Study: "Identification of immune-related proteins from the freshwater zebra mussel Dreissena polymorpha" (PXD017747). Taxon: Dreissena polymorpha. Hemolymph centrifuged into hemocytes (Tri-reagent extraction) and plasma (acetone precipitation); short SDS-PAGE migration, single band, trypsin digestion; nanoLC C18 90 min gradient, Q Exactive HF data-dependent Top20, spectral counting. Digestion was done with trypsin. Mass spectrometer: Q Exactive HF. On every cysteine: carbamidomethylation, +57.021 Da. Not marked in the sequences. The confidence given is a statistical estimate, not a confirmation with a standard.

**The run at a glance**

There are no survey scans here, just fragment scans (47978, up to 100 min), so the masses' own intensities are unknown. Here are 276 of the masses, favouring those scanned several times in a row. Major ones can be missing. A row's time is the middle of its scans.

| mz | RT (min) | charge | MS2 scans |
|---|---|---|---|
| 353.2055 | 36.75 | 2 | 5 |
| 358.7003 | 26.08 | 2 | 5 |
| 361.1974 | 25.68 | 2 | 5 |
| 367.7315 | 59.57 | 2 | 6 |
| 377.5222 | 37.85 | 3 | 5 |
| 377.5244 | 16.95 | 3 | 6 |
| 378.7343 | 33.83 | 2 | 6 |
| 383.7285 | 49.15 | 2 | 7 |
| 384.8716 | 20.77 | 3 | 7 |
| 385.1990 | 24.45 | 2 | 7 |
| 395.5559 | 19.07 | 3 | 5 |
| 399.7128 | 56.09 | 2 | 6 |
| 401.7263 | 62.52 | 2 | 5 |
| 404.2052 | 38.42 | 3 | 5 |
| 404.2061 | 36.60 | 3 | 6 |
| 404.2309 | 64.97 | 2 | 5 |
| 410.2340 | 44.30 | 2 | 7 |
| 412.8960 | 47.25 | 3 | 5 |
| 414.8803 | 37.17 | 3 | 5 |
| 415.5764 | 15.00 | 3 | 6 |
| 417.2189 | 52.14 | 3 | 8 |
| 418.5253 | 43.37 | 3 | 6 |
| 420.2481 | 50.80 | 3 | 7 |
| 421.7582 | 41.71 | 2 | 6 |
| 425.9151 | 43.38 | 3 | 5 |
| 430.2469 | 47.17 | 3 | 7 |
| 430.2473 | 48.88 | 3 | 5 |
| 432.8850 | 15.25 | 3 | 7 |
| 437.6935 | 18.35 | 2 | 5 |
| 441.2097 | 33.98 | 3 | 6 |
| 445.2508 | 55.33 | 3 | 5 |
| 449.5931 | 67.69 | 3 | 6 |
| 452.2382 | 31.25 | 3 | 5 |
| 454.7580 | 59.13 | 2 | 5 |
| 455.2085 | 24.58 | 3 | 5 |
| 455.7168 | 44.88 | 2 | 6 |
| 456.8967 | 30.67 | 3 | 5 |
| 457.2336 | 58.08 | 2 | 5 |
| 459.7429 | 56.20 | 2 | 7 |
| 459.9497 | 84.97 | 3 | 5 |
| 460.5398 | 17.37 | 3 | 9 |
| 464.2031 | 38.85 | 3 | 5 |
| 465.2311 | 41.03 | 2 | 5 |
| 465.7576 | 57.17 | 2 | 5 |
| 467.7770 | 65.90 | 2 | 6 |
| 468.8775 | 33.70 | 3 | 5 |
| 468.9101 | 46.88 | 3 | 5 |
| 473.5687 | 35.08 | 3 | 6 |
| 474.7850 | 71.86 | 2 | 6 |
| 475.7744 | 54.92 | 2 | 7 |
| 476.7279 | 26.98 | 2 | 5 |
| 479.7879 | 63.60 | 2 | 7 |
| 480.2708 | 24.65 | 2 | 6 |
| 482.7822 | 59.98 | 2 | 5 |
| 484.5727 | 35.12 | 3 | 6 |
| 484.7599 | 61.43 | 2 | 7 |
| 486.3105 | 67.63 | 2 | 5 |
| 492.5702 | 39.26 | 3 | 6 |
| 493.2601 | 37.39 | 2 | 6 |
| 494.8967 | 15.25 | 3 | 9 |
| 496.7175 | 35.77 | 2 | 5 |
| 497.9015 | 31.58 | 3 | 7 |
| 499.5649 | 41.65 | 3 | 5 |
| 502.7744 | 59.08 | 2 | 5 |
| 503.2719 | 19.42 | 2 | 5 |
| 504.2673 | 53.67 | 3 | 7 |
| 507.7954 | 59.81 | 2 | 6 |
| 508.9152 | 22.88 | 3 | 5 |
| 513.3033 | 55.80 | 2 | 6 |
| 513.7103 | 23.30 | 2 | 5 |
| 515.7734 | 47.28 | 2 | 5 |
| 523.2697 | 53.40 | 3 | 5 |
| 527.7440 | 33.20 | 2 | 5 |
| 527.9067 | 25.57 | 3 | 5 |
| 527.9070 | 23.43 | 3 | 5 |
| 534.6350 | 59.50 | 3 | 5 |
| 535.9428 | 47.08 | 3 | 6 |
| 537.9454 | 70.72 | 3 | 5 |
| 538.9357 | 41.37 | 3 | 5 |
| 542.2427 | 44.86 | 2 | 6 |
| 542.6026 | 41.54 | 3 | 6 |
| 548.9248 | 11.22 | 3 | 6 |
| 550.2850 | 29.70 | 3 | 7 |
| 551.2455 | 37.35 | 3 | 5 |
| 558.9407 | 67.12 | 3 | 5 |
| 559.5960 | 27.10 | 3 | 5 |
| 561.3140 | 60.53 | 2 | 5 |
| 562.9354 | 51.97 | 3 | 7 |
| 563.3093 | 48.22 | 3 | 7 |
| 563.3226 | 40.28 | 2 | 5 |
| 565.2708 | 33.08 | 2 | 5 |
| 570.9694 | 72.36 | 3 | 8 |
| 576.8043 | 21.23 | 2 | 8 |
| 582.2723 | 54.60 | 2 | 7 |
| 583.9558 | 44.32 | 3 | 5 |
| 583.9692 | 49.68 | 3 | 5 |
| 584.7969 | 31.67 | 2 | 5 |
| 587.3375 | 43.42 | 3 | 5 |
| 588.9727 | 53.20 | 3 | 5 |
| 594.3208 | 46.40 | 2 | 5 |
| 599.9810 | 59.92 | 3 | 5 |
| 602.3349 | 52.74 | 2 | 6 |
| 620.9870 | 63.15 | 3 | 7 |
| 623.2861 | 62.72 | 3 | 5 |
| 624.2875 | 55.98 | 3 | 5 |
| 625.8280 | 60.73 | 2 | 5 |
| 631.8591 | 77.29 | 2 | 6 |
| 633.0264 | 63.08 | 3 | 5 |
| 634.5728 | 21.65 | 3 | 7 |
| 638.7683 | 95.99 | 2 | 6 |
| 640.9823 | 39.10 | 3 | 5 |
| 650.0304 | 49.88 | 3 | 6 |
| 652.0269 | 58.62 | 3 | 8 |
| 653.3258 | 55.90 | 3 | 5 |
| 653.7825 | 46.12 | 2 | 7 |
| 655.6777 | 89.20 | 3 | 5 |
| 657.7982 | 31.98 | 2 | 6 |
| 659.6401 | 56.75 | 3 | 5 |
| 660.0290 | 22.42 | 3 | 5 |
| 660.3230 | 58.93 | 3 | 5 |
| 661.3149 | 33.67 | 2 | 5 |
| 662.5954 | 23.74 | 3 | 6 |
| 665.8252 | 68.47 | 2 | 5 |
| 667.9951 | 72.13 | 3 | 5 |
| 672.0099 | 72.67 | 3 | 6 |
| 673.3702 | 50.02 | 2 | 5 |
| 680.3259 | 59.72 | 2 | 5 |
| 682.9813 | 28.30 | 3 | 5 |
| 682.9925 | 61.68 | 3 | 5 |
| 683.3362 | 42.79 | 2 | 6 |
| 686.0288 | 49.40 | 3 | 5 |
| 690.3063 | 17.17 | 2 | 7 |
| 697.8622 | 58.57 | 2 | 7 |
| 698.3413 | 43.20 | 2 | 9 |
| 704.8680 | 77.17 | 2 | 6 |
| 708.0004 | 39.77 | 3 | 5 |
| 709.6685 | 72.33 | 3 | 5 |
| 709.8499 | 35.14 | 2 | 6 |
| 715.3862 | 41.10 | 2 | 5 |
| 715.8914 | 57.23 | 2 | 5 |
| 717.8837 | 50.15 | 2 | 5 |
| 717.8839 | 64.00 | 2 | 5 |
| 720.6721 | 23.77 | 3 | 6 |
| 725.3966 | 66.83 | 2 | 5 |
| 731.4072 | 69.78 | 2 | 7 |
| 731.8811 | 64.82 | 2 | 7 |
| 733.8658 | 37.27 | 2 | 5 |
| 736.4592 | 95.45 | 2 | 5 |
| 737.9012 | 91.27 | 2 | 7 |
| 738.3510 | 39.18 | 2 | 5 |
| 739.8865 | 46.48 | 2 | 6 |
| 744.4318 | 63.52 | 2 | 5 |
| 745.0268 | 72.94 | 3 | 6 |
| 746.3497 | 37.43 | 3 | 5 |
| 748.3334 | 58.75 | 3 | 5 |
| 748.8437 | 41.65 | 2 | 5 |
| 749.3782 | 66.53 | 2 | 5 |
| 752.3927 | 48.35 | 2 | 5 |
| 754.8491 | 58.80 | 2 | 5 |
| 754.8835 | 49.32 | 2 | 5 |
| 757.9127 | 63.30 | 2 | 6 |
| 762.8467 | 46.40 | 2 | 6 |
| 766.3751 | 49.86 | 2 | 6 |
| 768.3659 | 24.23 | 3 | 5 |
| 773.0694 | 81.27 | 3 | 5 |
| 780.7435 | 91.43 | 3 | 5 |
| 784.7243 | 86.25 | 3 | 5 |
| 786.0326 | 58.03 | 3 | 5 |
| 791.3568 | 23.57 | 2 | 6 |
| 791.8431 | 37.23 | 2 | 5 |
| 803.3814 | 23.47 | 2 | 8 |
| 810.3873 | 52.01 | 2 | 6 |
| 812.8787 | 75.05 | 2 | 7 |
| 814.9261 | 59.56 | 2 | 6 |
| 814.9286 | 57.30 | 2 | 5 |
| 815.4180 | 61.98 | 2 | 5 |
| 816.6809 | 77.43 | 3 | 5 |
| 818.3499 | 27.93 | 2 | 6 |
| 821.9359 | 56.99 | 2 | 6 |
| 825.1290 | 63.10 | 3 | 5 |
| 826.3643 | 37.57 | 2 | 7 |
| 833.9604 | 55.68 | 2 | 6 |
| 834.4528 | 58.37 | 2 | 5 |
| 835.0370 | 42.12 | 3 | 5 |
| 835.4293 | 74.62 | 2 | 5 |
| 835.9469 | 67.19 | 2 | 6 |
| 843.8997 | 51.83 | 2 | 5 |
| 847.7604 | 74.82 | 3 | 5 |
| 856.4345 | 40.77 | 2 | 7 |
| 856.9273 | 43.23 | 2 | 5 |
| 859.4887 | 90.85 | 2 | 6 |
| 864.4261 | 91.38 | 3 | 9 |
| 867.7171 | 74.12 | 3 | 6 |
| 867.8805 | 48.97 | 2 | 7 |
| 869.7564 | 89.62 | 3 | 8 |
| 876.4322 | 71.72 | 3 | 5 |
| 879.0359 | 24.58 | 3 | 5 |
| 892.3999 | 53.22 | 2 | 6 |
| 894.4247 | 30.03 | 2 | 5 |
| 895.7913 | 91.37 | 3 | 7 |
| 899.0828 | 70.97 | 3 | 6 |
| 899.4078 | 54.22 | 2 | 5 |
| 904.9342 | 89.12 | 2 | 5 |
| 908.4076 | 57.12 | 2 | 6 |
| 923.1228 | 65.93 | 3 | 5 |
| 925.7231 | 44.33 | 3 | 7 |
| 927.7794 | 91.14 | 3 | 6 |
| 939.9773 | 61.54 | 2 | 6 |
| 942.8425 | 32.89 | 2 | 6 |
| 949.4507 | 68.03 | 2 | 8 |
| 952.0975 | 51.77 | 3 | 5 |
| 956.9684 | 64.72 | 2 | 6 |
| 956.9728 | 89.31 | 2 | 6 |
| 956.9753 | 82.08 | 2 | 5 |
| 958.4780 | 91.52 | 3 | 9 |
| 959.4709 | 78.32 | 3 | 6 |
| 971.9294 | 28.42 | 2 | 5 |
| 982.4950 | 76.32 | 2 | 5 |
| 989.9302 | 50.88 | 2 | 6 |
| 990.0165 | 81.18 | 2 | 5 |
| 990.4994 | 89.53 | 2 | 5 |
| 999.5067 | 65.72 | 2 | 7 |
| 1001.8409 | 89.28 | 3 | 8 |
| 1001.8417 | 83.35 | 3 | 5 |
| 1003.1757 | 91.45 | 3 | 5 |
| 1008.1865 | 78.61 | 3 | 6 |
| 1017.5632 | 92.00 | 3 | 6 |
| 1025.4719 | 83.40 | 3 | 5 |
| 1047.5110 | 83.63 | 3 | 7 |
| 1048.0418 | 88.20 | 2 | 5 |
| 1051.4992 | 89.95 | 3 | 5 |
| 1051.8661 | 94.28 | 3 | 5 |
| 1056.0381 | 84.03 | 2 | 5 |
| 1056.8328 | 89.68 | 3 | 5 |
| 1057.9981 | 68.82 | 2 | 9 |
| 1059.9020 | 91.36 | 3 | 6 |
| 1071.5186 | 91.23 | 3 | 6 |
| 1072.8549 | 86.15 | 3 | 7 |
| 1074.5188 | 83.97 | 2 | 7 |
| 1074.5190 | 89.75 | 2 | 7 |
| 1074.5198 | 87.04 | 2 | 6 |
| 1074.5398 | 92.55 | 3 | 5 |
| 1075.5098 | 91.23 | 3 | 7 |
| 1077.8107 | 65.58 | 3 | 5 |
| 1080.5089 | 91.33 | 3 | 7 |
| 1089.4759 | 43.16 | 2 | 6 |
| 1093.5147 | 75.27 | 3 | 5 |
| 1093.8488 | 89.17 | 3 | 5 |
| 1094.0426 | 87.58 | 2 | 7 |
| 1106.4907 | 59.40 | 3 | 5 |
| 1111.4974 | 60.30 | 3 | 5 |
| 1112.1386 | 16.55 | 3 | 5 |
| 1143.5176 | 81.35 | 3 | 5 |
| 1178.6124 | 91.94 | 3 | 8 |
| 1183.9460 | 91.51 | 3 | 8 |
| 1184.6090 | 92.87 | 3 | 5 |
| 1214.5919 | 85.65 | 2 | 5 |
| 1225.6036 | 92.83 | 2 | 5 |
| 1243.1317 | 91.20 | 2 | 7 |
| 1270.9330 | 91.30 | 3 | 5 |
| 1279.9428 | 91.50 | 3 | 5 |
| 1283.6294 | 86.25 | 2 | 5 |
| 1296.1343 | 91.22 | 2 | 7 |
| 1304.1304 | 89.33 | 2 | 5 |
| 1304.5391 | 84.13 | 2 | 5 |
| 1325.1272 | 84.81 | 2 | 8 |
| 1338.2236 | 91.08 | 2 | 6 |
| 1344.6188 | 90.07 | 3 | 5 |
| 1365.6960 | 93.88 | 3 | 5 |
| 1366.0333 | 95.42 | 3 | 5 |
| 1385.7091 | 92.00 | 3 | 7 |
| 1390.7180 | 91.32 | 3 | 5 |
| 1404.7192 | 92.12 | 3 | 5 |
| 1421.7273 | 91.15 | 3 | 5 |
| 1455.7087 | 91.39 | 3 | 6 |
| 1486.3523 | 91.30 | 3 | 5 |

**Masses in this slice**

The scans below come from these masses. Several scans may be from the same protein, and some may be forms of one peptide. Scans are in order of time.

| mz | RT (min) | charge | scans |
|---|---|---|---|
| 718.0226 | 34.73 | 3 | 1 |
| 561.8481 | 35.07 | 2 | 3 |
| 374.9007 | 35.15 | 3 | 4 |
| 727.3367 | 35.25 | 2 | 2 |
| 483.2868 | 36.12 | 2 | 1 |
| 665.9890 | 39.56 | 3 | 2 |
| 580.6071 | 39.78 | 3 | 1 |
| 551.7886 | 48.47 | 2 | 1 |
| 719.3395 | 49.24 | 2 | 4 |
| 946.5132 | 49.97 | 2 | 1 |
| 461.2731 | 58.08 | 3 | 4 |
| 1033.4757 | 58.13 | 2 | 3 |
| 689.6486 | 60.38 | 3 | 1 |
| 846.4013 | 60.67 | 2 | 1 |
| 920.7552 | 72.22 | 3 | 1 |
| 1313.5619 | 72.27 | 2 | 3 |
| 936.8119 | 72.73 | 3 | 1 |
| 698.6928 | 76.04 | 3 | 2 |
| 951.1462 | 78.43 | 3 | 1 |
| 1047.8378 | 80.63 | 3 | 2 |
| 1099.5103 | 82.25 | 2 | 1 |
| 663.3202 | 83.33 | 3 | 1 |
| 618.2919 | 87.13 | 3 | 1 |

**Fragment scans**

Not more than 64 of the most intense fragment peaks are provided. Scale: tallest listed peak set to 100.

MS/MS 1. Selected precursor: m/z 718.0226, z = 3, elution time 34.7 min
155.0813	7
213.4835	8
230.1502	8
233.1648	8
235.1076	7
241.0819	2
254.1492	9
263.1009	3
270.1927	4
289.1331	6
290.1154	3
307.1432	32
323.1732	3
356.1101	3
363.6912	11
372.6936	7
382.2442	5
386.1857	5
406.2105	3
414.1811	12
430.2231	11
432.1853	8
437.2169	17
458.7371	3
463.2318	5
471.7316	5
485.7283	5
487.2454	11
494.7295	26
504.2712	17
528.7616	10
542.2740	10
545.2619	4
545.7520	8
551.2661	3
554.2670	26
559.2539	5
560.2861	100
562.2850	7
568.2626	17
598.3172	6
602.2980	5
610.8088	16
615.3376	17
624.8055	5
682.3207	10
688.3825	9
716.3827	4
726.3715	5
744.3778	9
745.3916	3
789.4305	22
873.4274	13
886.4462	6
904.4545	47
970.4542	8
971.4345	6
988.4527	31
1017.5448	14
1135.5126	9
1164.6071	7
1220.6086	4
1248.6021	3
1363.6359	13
Interpretation: RLCGKEEDFIDTKPGVCK (confidence 99%)
Source protein: Uncharacterized protein (DPMN_145644, A0A9D4J1D9)
Peak annotations: 560.29 [y5] | 904.45 [y8] | 307.14 [y2] | 988.45 [b8] | 494.73 [b8++] | 789.43 [y7] | 437.22 [b7++] | 615.34 [b5] | 568.26 [b9++] | 1017.54 [y9] | 873.43 [b7] | 1363.64 [b11] | 414.18 [int(PGVC)] | 487.25 [b4] | 430.22 [b3] | 363.69 [b6-H2O++] | 682.32 [b11++] | 688.38 [y6] | 254.15 [int(PGV)] | 744.38 [b6] | 1135.51 [b9] | 230.15 [int(TK)] | 970.45 [b8-H2O] | 235.11 [int(DF-CO)] | 1164.61 [y10] | 155.08 [int(PG)] | 372.69 [b6++] | 886.45 [y8-H2O] | 598.32 [b5-NH3] | 289.13 [y2-H2O] | 971.43 [b8-NH3] | 726.37 [b6-H2O] | 559.25 [b9-H2O++] | 382.24 [int(KPGV)] | 624.81 [b10++] | 463.23 [y4] | 485.73 [b8-H2O++] | 716.38 [a6] | 270.19 [b2] | 1220.61 [a10] | 263.10 [int(DF)] | 290.12 [y2-NH3] | 406.21 [y3] | 1248.60 [b10]

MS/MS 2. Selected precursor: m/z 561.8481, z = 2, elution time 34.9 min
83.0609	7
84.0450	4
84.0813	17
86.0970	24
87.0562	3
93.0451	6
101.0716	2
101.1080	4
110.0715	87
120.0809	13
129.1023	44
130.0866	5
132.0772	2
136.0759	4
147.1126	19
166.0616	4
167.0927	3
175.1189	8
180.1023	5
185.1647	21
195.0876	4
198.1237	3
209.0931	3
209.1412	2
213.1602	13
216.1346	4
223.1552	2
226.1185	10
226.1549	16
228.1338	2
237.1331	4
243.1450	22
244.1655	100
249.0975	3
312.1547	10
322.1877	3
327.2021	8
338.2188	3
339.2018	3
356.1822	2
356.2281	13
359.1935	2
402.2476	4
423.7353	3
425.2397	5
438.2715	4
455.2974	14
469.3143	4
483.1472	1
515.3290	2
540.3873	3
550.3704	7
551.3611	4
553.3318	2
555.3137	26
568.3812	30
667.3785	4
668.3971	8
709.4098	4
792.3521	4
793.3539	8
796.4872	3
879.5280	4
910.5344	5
Interpretation: VLNKIPVDPK (confidence 99%)
Source protein: Uncharacterized protein (DPMN_145644, A0A9D4J1D9)
Peak annotations: 244.17 [y2] | 129.10 [y1-H2O] | 568.38 [b5] | 555.31 [y5] | 86.10 [immonium L/I] | 243.15 [int(NK)] | 185.16 [a2] | 147.11 [y1] | 84.08 [immonium K-NH3] | 226.15 [y2-H2O] | 455.30 [b4] | 356.23 [int(LNK)] | 213.16 [b2] | 312.15 [int(PVD)] | 327.20 [b3] | 668.40 [y6] | 550.37 [b5-H2O] | 130.09 [y1-NH3] | 425.24 [int(IPVD)] | 910.53 [y8] | 469.31 [int(LNKI)] | 879.53 [b8] | 101.11 [immonium K] | 438.27 [b4-NH3] | 540.39 [a5] | 796.49 [y7] | 87.06 [immonium N] | 228.13 [int(LN)] | 359.19 [y3] | 553.33 [precursor-NH3++]

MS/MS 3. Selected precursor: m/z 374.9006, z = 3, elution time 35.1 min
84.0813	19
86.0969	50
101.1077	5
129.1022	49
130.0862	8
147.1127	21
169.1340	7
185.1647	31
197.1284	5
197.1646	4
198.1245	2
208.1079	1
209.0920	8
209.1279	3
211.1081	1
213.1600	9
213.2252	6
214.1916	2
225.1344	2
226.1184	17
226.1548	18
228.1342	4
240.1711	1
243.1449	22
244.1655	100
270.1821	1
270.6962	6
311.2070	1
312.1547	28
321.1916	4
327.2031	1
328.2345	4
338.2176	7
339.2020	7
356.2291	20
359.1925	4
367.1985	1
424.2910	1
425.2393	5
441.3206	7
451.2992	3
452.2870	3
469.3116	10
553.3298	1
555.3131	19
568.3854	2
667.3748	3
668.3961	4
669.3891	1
Same neutral mass as scan 2, in a different charge state and at about the same time. Shared peaks include scan 2's b2, b3, b5, y1, y2, y3, y5 and y6.
Interpretation: VLNKIPVDPK (confidence 99%)
Source protein: Uncharacterized protein (DPMN_145644, A0A9D4J1D9)
Peak annotations: 244.17 [y2] | 86.10 [immonium L/I] | 129.10 [y1-H2O] | 185.16 [a2] | 312.15 [int(PVD)] | 243.14 [int(NK)] | 147.11 [y1] | 356.23 [int(LNK)] | 84.08 [immonium K-NH3] | 555.31 [y5] | 226.15 [y2-H2O] | 469.31 [int(LNKI)] | 213.16 [b2] | 130.09 [y1-NH3] | 169.13 [int(PV-CO)] | 425.24 [int(IPVD)] | 101.11 [immonium K] | 197.13 [int(PV)] | 228.13 [int(LN)] | 359.19 [y3] | 668.40 [y6] | 568.39 [b5] | 327.20 [b3]

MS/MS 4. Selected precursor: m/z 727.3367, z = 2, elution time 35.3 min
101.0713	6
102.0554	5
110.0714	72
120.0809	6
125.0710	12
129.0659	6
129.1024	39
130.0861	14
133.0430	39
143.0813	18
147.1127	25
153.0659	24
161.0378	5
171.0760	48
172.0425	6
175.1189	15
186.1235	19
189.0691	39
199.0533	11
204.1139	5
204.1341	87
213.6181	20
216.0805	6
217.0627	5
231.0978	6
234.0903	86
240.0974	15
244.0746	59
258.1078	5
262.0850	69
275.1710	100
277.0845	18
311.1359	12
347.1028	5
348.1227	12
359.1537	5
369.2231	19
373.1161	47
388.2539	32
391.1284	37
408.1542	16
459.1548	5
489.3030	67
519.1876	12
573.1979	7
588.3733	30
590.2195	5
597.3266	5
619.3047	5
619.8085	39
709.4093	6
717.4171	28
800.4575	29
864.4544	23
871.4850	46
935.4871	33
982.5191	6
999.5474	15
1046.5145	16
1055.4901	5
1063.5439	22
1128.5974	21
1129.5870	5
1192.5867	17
Interpretation: CTEQAM(+15.99)EVTLAGK (confidence 99%)
Source protein: Uncharacterized protein (DPMN_145644, A0A9D4J1D9)
Peak annotations: 275.17 [y3] | 204.13 [y2] | 234.09 [a2] | 262.09 [b2] | 489.30 [y5] | 244.07 [b2-H2O] | 373.12 [b3-H2O] | 871.49 [y9-CH4SO] | 133.04 [a1] | 129.10 [y1-H2O] | 391.13 [b3] | 935.49 [y9] | 388.25 [y4] | 588.37 [y6] | 717.42 [y7] | 147.11 [y1] | 864.45 [y8] | 1063.54 [y10] | 186.12 [y2-H2O] | 277.08 [int(M(+15.99)E)] | 1192.59 [y11] | 1046.51 [y10-NH3] | 999.55 [y10-CH4SO] | 240.10 [int(EQ-H2O)] | 130.09 [y1-NH3] | 519.19 [b4] | 348.12 [int(AM(+15.99)E)] | 573.20 [b5-NH3] | 129.07 [int(AG)] | 231.10 [int(TE)] | 101.07 [immonium Q] | 102.06 [immonium E] | 258.11 [int(EQ)] | 590.22 [b5] | 359.15 [int(TEQ)]

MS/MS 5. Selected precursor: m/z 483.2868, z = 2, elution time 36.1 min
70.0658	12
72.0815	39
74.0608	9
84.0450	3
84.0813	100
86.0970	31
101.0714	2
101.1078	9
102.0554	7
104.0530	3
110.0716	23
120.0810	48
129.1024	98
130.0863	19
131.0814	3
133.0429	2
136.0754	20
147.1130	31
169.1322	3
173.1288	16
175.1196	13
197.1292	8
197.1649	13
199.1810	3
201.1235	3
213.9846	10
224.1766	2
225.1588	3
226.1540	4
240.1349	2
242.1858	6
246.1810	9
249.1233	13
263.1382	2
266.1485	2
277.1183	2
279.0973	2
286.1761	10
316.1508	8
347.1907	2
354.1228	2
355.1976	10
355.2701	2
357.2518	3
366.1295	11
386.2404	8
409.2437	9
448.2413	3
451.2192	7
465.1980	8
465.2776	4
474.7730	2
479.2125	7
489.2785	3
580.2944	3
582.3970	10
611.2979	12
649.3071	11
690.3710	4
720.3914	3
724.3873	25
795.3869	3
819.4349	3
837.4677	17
Interpretation: KLISDYVK (confidence 99%)
Source protein: Uncharacterized protein (DPMN_145644, A0A9D4J1D9)
Peak annotations: 84.08 [immonium K-NH3] | 129.10 [y1-H2O] | 72.08 [immonium V] | 86.10 [immonium L/I] | 147.11 [y1] | 724.39 [y6] | 136.08 [immonium Y] | 130.09 [y1-NH3] | 837.47 [y7] | 611.30 [y5] | 366.13 [int(SDY)] | 101.11 [a1] | 409.24 [y3] | 246.18 [y2] | 316.15 [int(ISD)] | 465.20 [int(SDYV)] | 479.21 [int(ISDY)] | 242.19 [b2] | 225.16 [b2-NH3] | 720.39 [b6] | 474.77 [precursor-NH3++] | 224.18 [b2-H2O] | 355.27 [b3]

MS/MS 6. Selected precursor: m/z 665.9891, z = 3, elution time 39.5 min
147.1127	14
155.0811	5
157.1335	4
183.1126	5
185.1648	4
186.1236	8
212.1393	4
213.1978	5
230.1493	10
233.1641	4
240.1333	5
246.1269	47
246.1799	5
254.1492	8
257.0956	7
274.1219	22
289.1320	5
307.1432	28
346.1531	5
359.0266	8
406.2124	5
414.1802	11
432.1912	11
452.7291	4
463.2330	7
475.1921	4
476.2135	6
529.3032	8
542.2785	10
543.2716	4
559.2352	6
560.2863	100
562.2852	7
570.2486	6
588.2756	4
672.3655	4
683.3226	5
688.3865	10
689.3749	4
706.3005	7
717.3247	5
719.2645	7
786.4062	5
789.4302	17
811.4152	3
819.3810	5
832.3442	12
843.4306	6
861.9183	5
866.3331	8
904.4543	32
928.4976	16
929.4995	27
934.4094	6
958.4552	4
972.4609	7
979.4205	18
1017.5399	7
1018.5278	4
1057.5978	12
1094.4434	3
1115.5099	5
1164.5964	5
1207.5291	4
Against scan 1, this peptide measures about 156.10 Da lighter. Recurring here: scan 1's y3, y4, y5, y6, y7, y8, y9 and y10. Shifted by that mass: that scan's b3 to 274.12 (b2 here), b6 to 588.28 (b5 here), b7 to 717.32 (b6 here), b8 to 832.34 (b7 here), b9 to 979.42 (b8 here).
Interpretation: LCGKEEDFIDTKPGVCK (confidence 99%)
Source protein: Uncharacterized protein (DPMN_145644, A0A9D4J1D9)
Peak annotations: 560.29 [y5] | 246.13 [a2] | 904.45 [y8] | 307.14 [y2] | 274.12 [b2] | 979.42 [b8] | 789.43 [y7] | 147.11 [y1] | 832.34 [b7] | 414.18 [int(PGVC)] | 230.15 [int(TK)] | 688.39 [y6] | 186.12 [int(GK)] | 254.15 [int(PGV)] | 1017.54 [y9] | 463.23 [y4] | 1164.60 [y10] | 289.13 [y2-H2O] | 155.08 [int(PG)] | 406.21 [y3] | 346.15 [int(CGK)] | 861.92 [y15++] | 717.32 [b6] | 588.28 [b5] | 1207.53 [b10] | 212.14 [int(TK-H2O)] | 452.73 [y8++]

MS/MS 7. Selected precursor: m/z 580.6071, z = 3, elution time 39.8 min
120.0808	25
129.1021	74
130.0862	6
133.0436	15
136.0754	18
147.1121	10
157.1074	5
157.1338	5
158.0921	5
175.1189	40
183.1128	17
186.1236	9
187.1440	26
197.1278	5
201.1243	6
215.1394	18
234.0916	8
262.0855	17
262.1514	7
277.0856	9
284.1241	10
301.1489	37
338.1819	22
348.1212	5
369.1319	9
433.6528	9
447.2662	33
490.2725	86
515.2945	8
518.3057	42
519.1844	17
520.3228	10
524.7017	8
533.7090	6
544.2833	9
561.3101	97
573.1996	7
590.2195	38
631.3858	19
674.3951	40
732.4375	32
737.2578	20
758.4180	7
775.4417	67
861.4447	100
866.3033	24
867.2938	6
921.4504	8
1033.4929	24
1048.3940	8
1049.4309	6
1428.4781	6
Compared with scan 4, this peptide measures about 286.14 Da heavier. Shared peaks include that scan's b2, b4 and b5. Shifted by that mass: that scan's y2 to 490.27 (y4 here), y3 to 561.31 (y5 here), y4 to 674.40 (y6 here), y5 to 775.44 (y7 here).
Interpretation: CTEQAM(+15.99)EVTLAGK(+43.01)SR (confidence 90%)
Source protein: Uncharacterized protein (DPMN_145644, A0A9D4J1D9)
Peak annotations: 561.31 [y5] | 490.27 [y4] | 775.44 [y7] | 674.40 [y6] | 175.12 [y1] | 590.22 [b5] | 187.14 [int(TL-CO)] | 866.30 [b7] | 737.26 [b6] | 215.14 [int(TL)] | 519.18 [b4] | 183.11 [int(VT-H2O)] | 262.09 [b2] | 133.04 [a1] | 277.09 [int(M(+15.99)E)] | 544.28 [y5-NH3] | 234.09 [a2] | 262.15 [y2] | 573.20 [b5-NH3] | 758.42 [y7-NH3] | 201.12 [int(VT)] | 158.09 [y1-NH3] | 157.11 [y1-H2O] | 348.12 [int(AM(+15.99)E)] | 197.13 [int(TL-H2O)]

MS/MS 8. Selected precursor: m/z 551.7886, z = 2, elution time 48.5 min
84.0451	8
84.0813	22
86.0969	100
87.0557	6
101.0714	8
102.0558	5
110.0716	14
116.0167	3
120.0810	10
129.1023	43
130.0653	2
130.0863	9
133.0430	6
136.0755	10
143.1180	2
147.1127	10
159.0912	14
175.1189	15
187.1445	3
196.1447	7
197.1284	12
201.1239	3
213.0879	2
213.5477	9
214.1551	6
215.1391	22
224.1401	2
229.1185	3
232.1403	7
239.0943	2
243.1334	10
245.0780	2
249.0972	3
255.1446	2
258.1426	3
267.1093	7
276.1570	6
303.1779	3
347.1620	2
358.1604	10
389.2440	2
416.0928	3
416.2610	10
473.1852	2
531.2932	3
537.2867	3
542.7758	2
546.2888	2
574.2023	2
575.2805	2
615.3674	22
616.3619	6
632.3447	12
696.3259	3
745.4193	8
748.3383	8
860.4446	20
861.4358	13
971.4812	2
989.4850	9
Interpretation: IEDLTDIQR (confidence 99%)
Source protein: Galactose-1-phosphate uridylyltransferase (DPMN_111030, A0A9D4QNF8)
Peak annotations: 86.10 [immonium L/I] | 215.14 [a2] | 860.44 [y7] | 175.12 [y1] | 358.16 [b3] | 243.13 [b2] | 416.26 [y3] | 989.49 [y8] | 745.42 [y6] | 84.05 [immonium E-H2O] | 101.07 [immonium Q] | 102.06 [immonium E] | 201.12 [int(DL-CO)] | 229.12 [int(DL)] | 303.18 [y2] | 531.29 [y4] | 971.48 [y8-H2O] | 245.08 [int(ED)]

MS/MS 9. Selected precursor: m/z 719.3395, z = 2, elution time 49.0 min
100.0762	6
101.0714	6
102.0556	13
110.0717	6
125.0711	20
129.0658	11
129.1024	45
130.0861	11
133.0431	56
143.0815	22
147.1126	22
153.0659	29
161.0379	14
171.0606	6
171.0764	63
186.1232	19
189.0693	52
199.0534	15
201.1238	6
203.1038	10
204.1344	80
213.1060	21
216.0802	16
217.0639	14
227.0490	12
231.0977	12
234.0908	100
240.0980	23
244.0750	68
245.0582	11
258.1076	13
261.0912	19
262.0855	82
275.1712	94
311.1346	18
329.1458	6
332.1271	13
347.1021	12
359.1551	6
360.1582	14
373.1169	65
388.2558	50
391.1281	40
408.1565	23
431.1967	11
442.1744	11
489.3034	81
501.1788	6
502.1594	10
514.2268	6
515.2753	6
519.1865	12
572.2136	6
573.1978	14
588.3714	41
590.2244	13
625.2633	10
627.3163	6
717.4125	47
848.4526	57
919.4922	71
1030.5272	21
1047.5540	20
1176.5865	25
Compared with scan 4, the neutral mass is about 15.99 Da lighter. The peaks in common include scan 4's b5, y1, y2, y3, y4, y5, y6 and y7. Moved by the same mass: scan 4's y8 to 848.45, y9 to 919.49, y10 to 1047.55, y11 to 1176.59.
Interpretation: CTEQAMEVTLAGK (confidence 99%)
Source protein: Uncharacterized protein (DPMN_145644, A0A9D4J1D9)
Peak annotations: 234.09 [a2] | 275.17 [y3] | 262.09 [b2] | 489.30 [y5] | 204.13 [y2] | 919.49 [y9] | 244.08 [b2-H2O] | 373.12 [b3-H2O] | 848.45 [y8] | 133.04 [a1] | 388.26 [y4] | 717.41 [y7] | 129.10 [y1-H2O] | 588.37 [y6] | 391.13 [b3] | 1176.59 [y11] | 240.10 [int(EQ-H2O)] | 147.11 [y1] | 1030.53 [y10-NH3] | 1047.55 [y10] | 261.09 [int(ME)] | 186.12 [y2-H2O] | 311.13 [int(EQA-H2O)] | 573.20 [b5-NH3] | 360.16 [int(MEV)] | 590.22 [b5] | 332.13 [int(AME)] | 258.11 [int(EQ)] | 102.06 [immonium E] | 519.19 [b4] | 231.10 [int(TE)] | 431.20 [int(AMEV)] | 129.07 [int(AG)] | 130.09 [y1-NH3] | 203.10 [int(TE-CO)] | 502.16 [b4-NH3] | 101.07 [immonium Q] | 201.12 [int(VT)] | 329.15 [int(EQA)] | 501.18 [b4-H2O] | 515.28 [y10-H2O++] | 572.21 [b5-H2O] | 359.16 [int(TEQ)]

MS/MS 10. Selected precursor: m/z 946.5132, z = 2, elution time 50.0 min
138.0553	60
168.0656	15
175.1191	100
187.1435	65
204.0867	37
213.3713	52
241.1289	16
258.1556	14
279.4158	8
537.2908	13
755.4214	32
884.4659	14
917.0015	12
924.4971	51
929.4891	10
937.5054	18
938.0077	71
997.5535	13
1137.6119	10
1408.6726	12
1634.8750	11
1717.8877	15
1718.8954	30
Interpretation: TRFTFNKLESVVASHR (confidence 90%)
Source protein: Uncharacterized protein (DPMN_145644, A0A9D4J1D9)
Peak annotations: 175.12 [y1] | 938.01 [precursor-NH3++] | 755.42 [y7] | 1718.90 [b15 isotope] | 937.51 [precursor-H2O++] | 241.13 [b2-NH3] | 1717.89 [b15] | 884.47 [y8] | 258.16 [b2] | 997.55 [y9] | 1634.88 [y14] | 1137.61 [b9]

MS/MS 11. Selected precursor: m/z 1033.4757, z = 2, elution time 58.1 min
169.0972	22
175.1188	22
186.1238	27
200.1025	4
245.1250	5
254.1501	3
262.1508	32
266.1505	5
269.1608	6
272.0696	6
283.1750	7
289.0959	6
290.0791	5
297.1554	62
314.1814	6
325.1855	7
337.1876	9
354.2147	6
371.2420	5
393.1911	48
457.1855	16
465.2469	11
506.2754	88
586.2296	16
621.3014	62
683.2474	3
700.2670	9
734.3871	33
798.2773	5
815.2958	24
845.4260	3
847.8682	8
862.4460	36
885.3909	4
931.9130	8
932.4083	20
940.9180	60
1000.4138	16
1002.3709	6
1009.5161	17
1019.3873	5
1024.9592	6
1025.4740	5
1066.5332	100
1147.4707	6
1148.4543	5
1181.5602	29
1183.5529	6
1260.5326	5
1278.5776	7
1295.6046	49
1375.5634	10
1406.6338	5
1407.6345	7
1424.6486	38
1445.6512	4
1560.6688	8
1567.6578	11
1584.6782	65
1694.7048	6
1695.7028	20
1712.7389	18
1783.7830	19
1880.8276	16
Interpretation: GKPAQCENDGFQIDIMSR (confidence 99%)
Source protein: Uncharacterized protein (DPMN_145644, A0A9D4J1D9)
Peak annotations: 1066.53 [y9] | 506.28 [y4] | 1584.68 [y13] | 621.30 [y5] | 297.16 [int(PAQ)] | 940.92 [y16++] | 1295.60 [y11] | 393.19 [y3] | 1424.65 [y12] | 862.45 [y7] | 734.39 [y6] | 262.15 [y2] | 1181.56 [y10] | 186.12 [b2] | 169.10 [b2-NH3] | 175.12 [y1] | 1695.70 [y14-NH3] | 932.41 [y16-NH3++] | 1783.78 [y15] | 1712.74 [y14] | 1009.52 [y8] | 1880.83 [y16] | 586.23 [int(PAQCE)] | 1000.41 [b9] | 457.19 [int(PAQC)] | 1567.66 [y13-NH3] | 465.25 [b5-NH3] | 700.27 [int(PAQCEN)] | 337.19 [b4-NH3] | 847.87 [y14-H2O++] | 1560.67 [b14] | 931.91 [y16-H2O++] | 1278.58 [y11-NH3] | 1407.63 [y12-H2O isotope] | 283.18 [b3] | 272.07 [int(CE-H2O)] | 1024.96 [precursor-NH3++] | 289.10 [int(QC)] | 354.21 [b4] | 1406.63 [y12-H2O] | 245.13 [y2-NH3] | 266.15 [b3-NH3] | 290.08 [int(CE)] | 885.39 [b8] | 200.10 [int(AQ)] | 1445.65 [b13] | 845.43 [y7-NH3]

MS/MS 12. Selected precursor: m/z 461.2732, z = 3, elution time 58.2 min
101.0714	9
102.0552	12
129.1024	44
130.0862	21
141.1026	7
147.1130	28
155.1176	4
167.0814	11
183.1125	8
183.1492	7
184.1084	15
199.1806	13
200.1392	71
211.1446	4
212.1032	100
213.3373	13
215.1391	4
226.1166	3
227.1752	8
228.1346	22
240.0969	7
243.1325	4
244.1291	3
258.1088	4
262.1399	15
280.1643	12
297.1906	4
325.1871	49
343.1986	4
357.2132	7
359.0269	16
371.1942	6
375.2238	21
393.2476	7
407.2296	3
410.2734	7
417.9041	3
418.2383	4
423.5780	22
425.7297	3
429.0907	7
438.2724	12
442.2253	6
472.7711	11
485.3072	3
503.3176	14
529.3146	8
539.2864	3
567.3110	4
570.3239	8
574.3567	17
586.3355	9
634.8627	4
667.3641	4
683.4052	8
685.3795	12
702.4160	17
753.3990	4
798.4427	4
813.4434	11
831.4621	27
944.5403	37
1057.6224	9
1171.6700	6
Interpretation: IPNILEQAKLDK (confidence 99%)
Source protein: Uncharacterized protein (DPMN_145644, A0A9D4J1D9)
Peak annotations: 212.10 [int(PN)] | 200.14 [int(AK)] | 325.19 [b3] | 129.10 [y1-H2O] | 944.54 [y8] | 147.11 [y1] | 831.46 [y7] | 228.13 [int(NI)] | 423.58 [y11+++] | 130.09 [y1-NH3] | 375.22 [y3] | 574.36 [y5] | 702.42 [y6] | 262.14 [y2] | 184.11 [int(PN-CO)] | 503.32 [y4] | 199.18 [int(IL-CO)] | 685.38 [y6-NH3] | 438.27 [b4] | 102.06 [immonium E] | 813.44 [y7-H2O] | 472.77 [y8++] | 101.07 [immonium Q] | 1057.62 [y9] | 586.34 [y10++] | 529.31 [y9++] | 227.18 [int(IL)] | 183.15 [a2] | 410.27 [a4] | 357.21 [y3-H2O] | 240.10 [int(EQ-H2O)] | 1171.67 [y10] | 371.19 [int(LEQ)] | 243.13 [int(LE)] | 258.11 [int(EQ)] | 297.19 [a3] | 567.31 [int(PNILE)] | 211.14 [b2] | 634.86 [y11++] | 215.14 [int(LE-CO)] | 343.20 [y6-NH3++] | 407.23 [y7-H2O++] | 244.13 [y2-H2O] | 485.31 [y4-H2O]

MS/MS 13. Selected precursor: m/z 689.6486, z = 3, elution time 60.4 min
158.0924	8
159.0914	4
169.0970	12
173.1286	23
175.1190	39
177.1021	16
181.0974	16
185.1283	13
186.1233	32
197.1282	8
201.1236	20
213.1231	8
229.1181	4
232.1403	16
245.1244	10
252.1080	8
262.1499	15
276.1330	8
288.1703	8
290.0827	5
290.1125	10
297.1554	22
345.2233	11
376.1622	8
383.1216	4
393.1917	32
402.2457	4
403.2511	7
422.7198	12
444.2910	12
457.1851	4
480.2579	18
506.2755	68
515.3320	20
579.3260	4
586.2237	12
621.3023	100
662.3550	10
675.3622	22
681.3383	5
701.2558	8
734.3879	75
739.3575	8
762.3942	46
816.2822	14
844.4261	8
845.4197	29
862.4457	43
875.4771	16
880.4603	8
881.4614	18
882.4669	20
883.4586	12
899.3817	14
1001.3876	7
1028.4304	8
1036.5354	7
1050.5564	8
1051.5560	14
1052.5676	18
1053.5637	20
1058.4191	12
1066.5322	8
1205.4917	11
Compared with scan 11, the neutral mass is about 0.99 Da heavier. Recurring here: scan 11's y1, y2, y3, y4, y5, y6, y7 and y9.
Interpretation: GKPAQCEN(+0.98)DGFQIDIMSR (confidence 65%); else GKPAQ(+0.98)CENDGFQIDIMSR (confidence 25%)
Source protein: Uncharacterized protein (DPMN_145644, A0A9D4J1D9)
Peak annotations for the leading candidate: 621.30 [y5] | 734.39 [y6] | 506.28 [y4] | 862.45 [y7] | 175.12 [y1] | 393.19 [y3] | 186.12 [b2] | 845.42 [y7-NH3] | 297.16 [int(PAQ)] | 201.12 [int(ID-CO)] | 262.15 [y2] | 422.72 [y7-H2O++] | 1058.42 [b10] | 169.10 [b2-NH3] | 1205.49 [b11] | 245.12 [y2-NH3] | 376.16 [y3-NH3] | 276.13 [int(FQ)] | 158.09 [y1-NH3] | 1066.53 [y9] | 844.43 [y7-H2O] | 701.26 [int(PAQCEN(+0.98))] | 290.08 [int(CE)] | 457.19 [int(PAQC)] | 229.12 [int(ID)]

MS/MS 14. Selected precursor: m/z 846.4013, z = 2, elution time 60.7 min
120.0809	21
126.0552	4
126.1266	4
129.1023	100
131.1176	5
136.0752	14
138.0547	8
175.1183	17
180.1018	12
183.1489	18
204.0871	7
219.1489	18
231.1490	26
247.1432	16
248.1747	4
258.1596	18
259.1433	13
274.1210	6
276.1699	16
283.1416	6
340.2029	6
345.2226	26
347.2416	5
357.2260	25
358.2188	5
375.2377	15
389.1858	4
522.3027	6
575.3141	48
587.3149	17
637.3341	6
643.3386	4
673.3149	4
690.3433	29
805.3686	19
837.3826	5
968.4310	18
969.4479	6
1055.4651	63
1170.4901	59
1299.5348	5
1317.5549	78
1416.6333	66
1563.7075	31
Interpretation: KFVMGYEMMATVQ(+0.98)R (confidence 65%); else KFMVGYEMMATVQ(+0.98)R (confidence 10%); else another sequence or form (confidence 25%)
Peak annotations for the leading candidate: 1317.55 [y11] | 1416.63 [y12] | 575.31 [y5] | 1563.71 [y13] | 357.23 [b3-H2O] | 120.08 [immonium F] | 219.15 [int(FV-CO)] | 258.16 [b2-H2O] | 968.43 [b8-H2O] | 175.12 [y1] | 247.14 [int(FV)] | 276.17 [b2] | 375.24 [b3] | 136.08 [immonium Y] | 259.14 [b2-NH3] | 347.24 [a3] | 1299.53 [y11-H2O] | 837.38 [y7] | 248.17 [a2]

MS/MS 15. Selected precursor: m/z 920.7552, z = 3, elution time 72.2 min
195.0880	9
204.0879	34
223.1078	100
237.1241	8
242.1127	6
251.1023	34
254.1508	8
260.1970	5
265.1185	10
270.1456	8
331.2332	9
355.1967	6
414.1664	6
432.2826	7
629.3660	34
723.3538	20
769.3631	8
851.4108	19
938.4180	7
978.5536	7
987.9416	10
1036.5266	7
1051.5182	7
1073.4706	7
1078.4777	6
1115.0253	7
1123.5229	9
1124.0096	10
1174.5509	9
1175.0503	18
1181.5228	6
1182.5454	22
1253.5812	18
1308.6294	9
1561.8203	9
Interpretation: SYYTGTIVNSNTEGEASIQCMTAIK and a sodium ion in place of a proton (+21.982 Da), position not fixed by the fragments (confidence 90%)
Source protein: Uncharacterized protein (DPMN_145644, A0A9D4J1D9)
Peak annotations: 223.11 [a2] | 251.10 [b2] | 1182.55 [b11-H2O] | 723.35 [y6] | 851.41 [y7] | 987.94 [y18++] | 265.12 [int(YT)] | 1308.63 [y12] | 1123.52 [y21++] | 331.23 [y3] | 237.12 [int(YT-CO)] | 938.42 [y17++] | 1051.52 [y9] | 432.28 [y4] | 414.17 [b3] | 260.20 [y2]

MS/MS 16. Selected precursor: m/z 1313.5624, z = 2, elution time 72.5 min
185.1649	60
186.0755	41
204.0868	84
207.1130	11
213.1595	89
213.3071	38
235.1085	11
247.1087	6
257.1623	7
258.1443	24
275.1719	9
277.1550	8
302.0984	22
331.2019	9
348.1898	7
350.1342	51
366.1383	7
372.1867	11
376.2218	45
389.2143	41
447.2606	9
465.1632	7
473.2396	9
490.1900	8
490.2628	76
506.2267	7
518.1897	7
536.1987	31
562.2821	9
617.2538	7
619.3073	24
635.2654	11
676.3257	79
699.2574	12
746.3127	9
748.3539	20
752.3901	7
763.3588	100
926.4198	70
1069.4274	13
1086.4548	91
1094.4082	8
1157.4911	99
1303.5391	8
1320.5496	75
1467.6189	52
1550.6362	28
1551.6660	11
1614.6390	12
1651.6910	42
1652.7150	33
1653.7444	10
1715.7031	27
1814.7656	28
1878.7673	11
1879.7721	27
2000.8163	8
Interpretation: VIYADGEYTM(+15.99)FYACYSGETNQK (confidence 99%)
Source protein: Uncharacterized protein (DPMN_145644, A0A9D4J1D9)
Peak annotations: 763.36 [y7] | 1157.49 [y10] | 1086.45 [y9] | 213.16 [b2] | 676.33 [y6] | 490.26 [y4] | 1320.55 [y11] | 926.42 [y8] | 185.16 [a2] | 1467.62 [y12] | 350.13 [int(YAD)] | 376.22 [b3] | 389.21 [y3] | 1814.77 [y15-CH4SO] | 1715.70 [y14] | 258.14 [y2-NH3] | 619.31 [b6] | 302.10 [int(DGE)] | 748.35 [b7] | 1069.43 [y9-NH3] | 1614.64 [y13] | 1878.77 [y15] | 372.19 [y3-NH3] | 207.11 [int(YA-CO)] | 235.11 [int(YA)] | 473.24 [y4-NH3] | 275.17 [y2] | 562.28 [b5] | 447.26 [b4] | 277.16 [int(IY)] | 1303.54 [y11-NH3] | 348.19 [int(IYA)] | 465.16 [int(DGEY)] | 257.16 [y2-H2O]

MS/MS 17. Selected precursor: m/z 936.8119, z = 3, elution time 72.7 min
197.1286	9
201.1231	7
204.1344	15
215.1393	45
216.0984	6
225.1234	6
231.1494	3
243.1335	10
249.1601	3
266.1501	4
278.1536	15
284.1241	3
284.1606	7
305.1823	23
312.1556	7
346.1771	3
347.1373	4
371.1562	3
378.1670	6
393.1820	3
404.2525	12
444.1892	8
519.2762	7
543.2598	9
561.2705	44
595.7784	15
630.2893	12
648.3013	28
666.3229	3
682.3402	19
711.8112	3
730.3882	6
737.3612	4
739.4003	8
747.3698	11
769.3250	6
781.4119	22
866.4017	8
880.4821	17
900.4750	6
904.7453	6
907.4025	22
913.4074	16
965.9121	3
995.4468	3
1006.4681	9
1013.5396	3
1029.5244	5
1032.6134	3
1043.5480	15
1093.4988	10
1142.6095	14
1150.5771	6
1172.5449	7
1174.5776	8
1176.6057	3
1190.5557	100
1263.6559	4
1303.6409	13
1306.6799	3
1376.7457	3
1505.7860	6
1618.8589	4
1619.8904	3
Interpretation: EISQEKKDAIYSILPSVCVSPADMK (confidence 99%)
Source protein: Uncharacterized protein (DPMN_145644, A0A9D4J1D9)
Peak annotations: 1190.56 [y11] | 215.14 [a2] | 561.27 [y5] | 648.30 [y6] | 907.40 [y8] | 278.15 [y2] | 595.78 [y11++] | 1142.61 [b10] | 1303.64 [y12] | 630.29 [y6-H2O] | 747.37 [y7] | 243.13 [b2] | 1093.50 [y10] | 543.26 [y5-H2O] | 1006.47 [y9] | 444.19 [int(PSVC)] | 1172.54 [y11-H2O] | 284.16 [int(PSV)] | 312.16 [b3-H2O] | 201.12 [int(IS)] | 225.12 [b2-H2O] | 1505.79 [b13] | 216.10 [int(SQ)] | 1029.52 [b9] | 1618.86 [b14] | 347.14 [int(SVC)] | 266.15 [int(PSV-H2O)] | 371.16 [int(SPAD)] | 284.12 [int(PAD)] | 393.18 [y3]

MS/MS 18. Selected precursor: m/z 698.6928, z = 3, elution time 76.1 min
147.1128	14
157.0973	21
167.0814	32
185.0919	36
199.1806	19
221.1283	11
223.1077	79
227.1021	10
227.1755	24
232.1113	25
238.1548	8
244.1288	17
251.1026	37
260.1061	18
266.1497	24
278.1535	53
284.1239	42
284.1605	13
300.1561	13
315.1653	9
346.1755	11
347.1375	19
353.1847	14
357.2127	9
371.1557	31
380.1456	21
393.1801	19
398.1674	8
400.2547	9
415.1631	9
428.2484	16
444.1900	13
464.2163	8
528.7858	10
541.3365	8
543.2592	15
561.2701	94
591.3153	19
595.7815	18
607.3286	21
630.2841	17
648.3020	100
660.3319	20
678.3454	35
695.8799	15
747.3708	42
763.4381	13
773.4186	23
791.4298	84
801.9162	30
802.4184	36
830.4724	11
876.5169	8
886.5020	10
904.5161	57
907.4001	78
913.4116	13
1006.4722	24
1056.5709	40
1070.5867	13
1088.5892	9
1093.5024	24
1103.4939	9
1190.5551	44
Against scan 17, the neutral mass is about 714.36 Da lighter. Shared peaks include that scan's y5, y6, y7, y8, y9, y10, y11 and y11++. Shifted by that mass: that scan's b9 to 315.17 (b3 here), b10 to 428.25 (b4 here), b13 to 791.43 (b7 here), b14 to 904.52 (b8 here).
Interpretation: KDAIYSILPSVCVSPADMK (confidence 99%)
Source protein: Uncharacterized protein (DPMN_145644, A0A9D4J1D9)
Peak annotations: 648.30 [y6] | 561.27 [y5] | 791.43 [b7] | 223.11 [int(YS-CO)] | 907.40 [y8] | 904.52 [b8] | 278.15 [y2] | 1190.56 [y11] | 284.12 [int(PAD)] | 747.37 [y7] | 251.10 [int(YS)] | 185.09 [int(PS)] | 678.35 [b6] | 167.08 [int(PS-H2O)] | 371.16 [int(SPAD)] | 232.11 [int(VC-CO)] | 1093.50 [y10] | 227.18 [int(IL)] | 266.15 [int(PSV-H2O)] | 1006.47 [y9] | 773.42 [b7-H2O] | 157.10 [int(PS-CO)] | 660.33 [b6-H2O] | 347.14 [int(SVC)] | 199.18 [int(IL-CO)] | 393.18 [y3] | 591.32 [b5] | 260.11 [int(VC)] | 595.78 [y11++] | 244.13 [b2] | 428.25 [b4] | 543.26 [y5-H2O] | 147.11 [y1] | 1070.59 [b10-H2O] | 300.16 [int(DAI)] | 444.19 [int(PSVC)] | 763.44 [a7] | 284.16 [int(PSV)] | 227.10 [b2-NH3] | 886.50 [b8-H2O] | 315.17 [b3] | 415.16 [int(PADM)] | 400.25 [a4] | 1088.59 [b10] | 876.52 [a8] | 464.22 [y4]

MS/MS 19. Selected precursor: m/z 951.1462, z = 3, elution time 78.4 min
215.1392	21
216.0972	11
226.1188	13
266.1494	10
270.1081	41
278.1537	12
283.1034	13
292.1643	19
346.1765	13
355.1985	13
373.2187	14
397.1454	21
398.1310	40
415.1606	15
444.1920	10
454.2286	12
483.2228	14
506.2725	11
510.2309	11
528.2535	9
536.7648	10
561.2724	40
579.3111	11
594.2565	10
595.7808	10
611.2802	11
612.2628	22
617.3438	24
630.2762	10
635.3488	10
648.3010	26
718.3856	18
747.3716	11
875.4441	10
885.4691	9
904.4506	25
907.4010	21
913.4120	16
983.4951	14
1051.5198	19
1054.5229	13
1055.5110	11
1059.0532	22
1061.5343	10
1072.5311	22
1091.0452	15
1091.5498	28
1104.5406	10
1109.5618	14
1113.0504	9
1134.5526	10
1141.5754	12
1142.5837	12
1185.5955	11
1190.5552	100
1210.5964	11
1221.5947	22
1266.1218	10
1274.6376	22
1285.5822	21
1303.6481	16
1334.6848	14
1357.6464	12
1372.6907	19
Interpretation: (+43.01)-EISQEKKDAIYSILPSVCVSPADMK (confidence 30%); else another sequence or form (confidence 70%)
Source protein: Uncharacterized protein (DPMN_145644, A0A9D4J1D9), if the peptide is right
Peak annotations: 1190.56 [y11] | 561.27 [y5] | 648.30 [y6] | 1274.64 [y23-H2O++] | 1072.53 [b9] | 612.26 [b5-H2O] | 907.40 [y8] | 1303.65 [y12] | 483.22 [b4-H2O] | 983.50 [y18++] | 1054.52 [b9-H2O] | 355.20 [int(VSPA)] | 278.15 [y2] | 1055.51 [b9-NH3] | 1185.60 [b10] | 747.37 [y7] | 595.78 [y11++] | 536.76 [b9++] | 630.28 [b5] | 444.19 [int(PSVC)] | 528.25 [b9-NH3++]

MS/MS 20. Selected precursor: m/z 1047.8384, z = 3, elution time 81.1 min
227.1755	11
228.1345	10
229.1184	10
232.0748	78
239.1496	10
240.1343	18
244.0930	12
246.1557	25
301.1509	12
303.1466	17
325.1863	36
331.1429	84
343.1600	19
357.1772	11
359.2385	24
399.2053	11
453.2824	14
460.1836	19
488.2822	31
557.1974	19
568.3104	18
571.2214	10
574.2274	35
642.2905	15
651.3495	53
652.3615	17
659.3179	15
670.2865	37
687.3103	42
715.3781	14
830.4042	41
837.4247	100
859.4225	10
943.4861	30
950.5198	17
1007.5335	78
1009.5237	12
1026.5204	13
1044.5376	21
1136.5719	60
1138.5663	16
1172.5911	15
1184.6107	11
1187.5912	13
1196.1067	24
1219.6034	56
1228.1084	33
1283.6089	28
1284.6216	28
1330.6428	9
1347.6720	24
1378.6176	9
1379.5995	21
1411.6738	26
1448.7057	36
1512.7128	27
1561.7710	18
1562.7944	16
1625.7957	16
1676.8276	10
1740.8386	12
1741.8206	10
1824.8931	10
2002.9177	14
Interpretation: CAVENIPVQKDFDLTQM(+15.99)EGIWYEIAR (confidence 99%)
Source protein: Uncharacterized protein (DPMN_145644, A0A9D4J1D9)
Peak annotations: 837.42 [y6] | 331.14 [b3] | 1007.53 [y8] | 232.07 [b2] | 1136.57 [y9] | 1219.60 [y20-NH3++] | 651.35 [y5] | 687.31 [b6] | 670.29 [b6-NH3] | 325.19 [int(NIP)] | 1448.71 [y12-CH4SO] | 574.23 [b5] | 1228.11 [y20++] | 488.28 [y4] | 1284.62 [y10 isotope] | 1283.61 [y10] | 1512.71 [y12] | 1411.67 [y11] | 246.16 [y2] | 1347.67 [y11-CH4SO] | 359.24 [y3] | 1196.11 [y20-CH4SO++] | 343.16 [int(VEN)] | 460.18 [b4] | 557.20 [b5-NH3] | 568.31 [int(PVQKD)] | 950.52 [y7] | 303.15 [a3] | 1625.80 [y13] | 659.32 [a6] | 453.28 [int(PVQK)] | 2002.92 [y16] | 715.38 [int(PVQKDF)] | 1740.84 [y14] | 244.09 [int(EN)] | 357.18 [int(ENI)] | 229.12 [int(VE)] | 1676.83 [y14-CH4SO] | 228.13 [int(NI)]

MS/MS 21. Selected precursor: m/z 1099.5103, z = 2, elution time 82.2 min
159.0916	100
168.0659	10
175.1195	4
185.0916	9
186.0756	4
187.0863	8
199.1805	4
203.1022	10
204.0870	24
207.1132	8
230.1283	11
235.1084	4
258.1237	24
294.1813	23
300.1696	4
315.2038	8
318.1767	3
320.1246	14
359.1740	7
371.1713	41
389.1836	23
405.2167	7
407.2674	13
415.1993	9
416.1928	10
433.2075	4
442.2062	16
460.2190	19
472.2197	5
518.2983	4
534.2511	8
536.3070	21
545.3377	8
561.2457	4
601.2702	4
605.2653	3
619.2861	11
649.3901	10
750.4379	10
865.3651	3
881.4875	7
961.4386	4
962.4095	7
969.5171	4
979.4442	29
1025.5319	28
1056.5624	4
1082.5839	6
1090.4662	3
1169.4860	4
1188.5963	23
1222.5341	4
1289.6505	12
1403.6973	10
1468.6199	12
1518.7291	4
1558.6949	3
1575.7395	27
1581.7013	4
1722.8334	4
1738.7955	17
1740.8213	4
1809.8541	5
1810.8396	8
Interpretation: TTWAYGDNTYGSMTIEIFK (confidence 99%)
Source protein: Uncharacterized protein (DPMN_145644, A0A9D4J1D9)
Peak annotations: 159.09 [immonium W] | 371.17 [b3-H2O] | 1025.53 [y9] | 1575.74 [y14] | 258.12 [int(WA)] | 389.18 [b3] | 1188.60 [y10] | 294.18 [y2] | 536.31 [y4] | 460.22 [b4] | 1738.80 [y15] | 442.21 [b4-H2O] | 407.27 [y3] | 1289.65 [y11] | 230.13 [int(WA-CO)] | 750.44 [y6] | 649.39 [y5] | 1403.70 [y12] | 203.10 [b2] | 185.09 [b2-H2O] | 207.11 [int(AY-CO)] | 359.17 [int(TWA)] | 881.49 [y7] | 1809.85 [y16] | 235.11 [int(AY)] | 1518.73 [y13] | 518.30 [y4-H2O] | 1558.69 [y14-NH3] | 605.27 [b5-H2O]

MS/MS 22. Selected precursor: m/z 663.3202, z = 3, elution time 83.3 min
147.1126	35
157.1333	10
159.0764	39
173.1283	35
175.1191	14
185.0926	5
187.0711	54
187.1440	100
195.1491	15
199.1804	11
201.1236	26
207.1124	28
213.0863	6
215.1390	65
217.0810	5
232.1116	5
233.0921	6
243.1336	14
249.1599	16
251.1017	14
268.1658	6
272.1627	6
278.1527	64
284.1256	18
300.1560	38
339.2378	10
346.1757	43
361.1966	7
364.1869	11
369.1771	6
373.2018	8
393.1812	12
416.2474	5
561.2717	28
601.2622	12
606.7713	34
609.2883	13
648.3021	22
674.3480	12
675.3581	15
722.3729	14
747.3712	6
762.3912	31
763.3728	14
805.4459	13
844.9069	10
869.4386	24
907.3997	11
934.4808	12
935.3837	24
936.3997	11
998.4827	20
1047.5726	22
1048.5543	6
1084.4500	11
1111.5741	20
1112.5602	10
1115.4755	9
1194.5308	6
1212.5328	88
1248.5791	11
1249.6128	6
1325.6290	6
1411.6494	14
Interpretation: no peptide assigned

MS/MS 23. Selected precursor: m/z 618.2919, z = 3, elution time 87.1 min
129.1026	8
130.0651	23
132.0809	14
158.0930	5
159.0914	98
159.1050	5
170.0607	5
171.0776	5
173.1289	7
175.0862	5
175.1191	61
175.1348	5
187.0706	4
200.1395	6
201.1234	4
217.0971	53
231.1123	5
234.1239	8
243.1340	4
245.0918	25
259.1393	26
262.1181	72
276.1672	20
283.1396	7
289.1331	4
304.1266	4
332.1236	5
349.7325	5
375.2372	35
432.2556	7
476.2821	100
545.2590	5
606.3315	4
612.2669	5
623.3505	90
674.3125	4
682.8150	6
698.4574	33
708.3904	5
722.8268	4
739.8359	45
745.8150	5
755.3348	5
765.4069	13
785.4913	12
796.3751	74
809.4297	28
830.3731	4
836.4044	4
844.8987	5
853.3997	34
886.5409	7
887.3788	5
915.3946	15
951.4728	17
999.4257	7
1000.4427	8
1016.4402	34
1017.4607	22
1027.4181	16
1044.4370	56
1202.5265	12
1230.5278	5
Interpretation: FNINEFAGEWFTVTR, carrying a sodium ion in place of a proton (+21.982 Da) at an undetermined site (confidence 90%)
Source protein: Uncharacterized protein (DPMN_145644, A0A9D4J1D9)
Peak annotations: 476.28 [y4] | 159.09 [immonium W] | 623.35 [y5] | 796.38 [y13++] | 262.12 [b2] | 175.12 [y1] | 1044.44 [b9] | 739.84 [y12++] | 375.24 [y3] | 1016.44 [a9] | 853.40 [y14++] | 809.43 [y6] | 259.14 [y2-NH3] | 245.09 [b2-NH3] | 276.17 [y2] | 1027.42 [b9-NH3] | 1202.53 [a10] | 234.12 [a2] | 1000.44 [y8-NH3] | 173.13 [int(TV-CO)] | 682.82 [y11++] | 158.09 [y1-NH3] | 1230.53 [b10] | 201.12 [int(TV)]

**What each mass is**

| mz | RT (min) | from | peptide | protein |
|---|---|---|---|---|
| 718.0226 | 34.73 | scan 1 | RLCGKEEDFIDTKPGVCK | Uncharacterized protein (A0A9D4J1D9) |
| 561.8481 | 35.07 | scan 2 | VLNKIPVDPK | Uncharacterized protein (A0A9D4J1D9) |
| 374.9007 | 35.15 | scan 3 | VLNKIPVDPK | Uncharacterized protein (A0A9D4J1D9) |
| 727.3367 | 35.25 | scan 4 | CTEQAM(+15.99)EVTLAGK | Uncharacterized protein (A0A9D4J1D9) |
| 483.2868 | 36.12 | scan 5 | KLISDYVK | Uncharacterized protein (A0A9D4J1D9) |
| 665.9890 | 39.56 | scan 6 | LCGKEEDFIDTKPGVCK | Uncharacterized protein (A0A9D4J1D9) |
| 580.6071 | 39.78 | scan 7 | CTEQAM(+15.99)EVTLAGK(+43.01)SR | Uncharacterized protein (A0A9D4J1D9) |
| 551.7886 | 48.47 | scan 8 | IEDLTDIQR | Galactose-1-phosphate uridylyltransferase (A0A9D4QNF8) |
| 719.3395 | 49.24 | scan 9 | CTEQAMEVTLAGK | Uncharacterized protein (A0A9D4J1D9) |
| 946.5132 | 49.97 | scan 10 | TRFTFNKLESVVASHR | Uncharacterized protein (A0A9D4J1D9) |
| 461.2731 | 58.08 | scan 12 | IPNILEQAKLDK | Uncharacterized protein (A0A9D4J1D9) |
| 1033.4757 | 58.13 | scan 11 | GKPAQCENDGFQIDIMSR | Uncharacterized protein (A0A9D4J1D9) |
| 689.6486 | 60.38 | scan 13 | GKPAQCEN(+0.98)DGFQIDIMSR (site uncertain) | Uncharacterized protein (A0A9D4J1D9) |
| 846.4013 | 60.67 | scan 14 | KFVMGYEMMATVQ(+0.98)R (uncertain) | - |
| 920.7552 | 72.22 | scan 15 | SYYTGTIVNSNTEGEASIQCMTAIK + a sodium ion in place of a proton (+21.982 Da) (site open) | Uncharacterized protein (A0A9D4J1D9) |
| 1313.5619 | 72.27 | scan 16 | VIYADGEYTM(+15.99)FYACYSGETNQK | Uncharacterized protein (A0A9D4J1D9) |
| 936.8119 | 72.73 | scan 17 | EISQEKKDAIYSILPSVCVSPADMK | Uncharacterized protein (A0A9D4J1D9) |
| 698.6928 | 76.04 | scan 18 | KDAIYSILPSVCVSPADMK | Uncharacterized protein (A0A9D4J1D9) |
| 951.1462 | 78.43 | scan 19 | (+43.01)-EISQEKKDAIYSILPSVCVSPADMK (only a guess) | Uncharacterized protein (A0A9D4J1D9), if the peptide is right |
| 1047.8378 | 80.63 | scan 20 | CAVENIPVQKDFDLTQM(+15.99)EGIWYEIAR | Uncharacterized protein (A0A9D4J1D9) |
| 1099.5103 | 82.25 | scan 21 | TTWAYGDNTYGSMTIEIFK | Uncharacterized protein (A0A9D4J1D9) |
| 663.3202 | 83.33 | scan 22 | unlabelled | - |
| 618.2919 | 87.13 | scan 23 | FNINEFAGEWFTVTR + a sodium ion in place of a proton (+21.982 Da) (site open) | Uncharacterized protein (A0A9D4J1D9) |

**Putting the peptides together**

- Scans 1, 2, 3, 4, 5, 6, 7, 9, 10, 11, 12, 13, 15, 16, 17, 18, 20, 21 and 23: 16 peptides of Uncharacterized protein (DPMN_145644, A0A9D4J1D9). These scans cover residues 60-103, 172-189, 196-203, 208-237, 253-294, 304-328 and 361-422 of its 667 residues. Scan 19 may belong here too.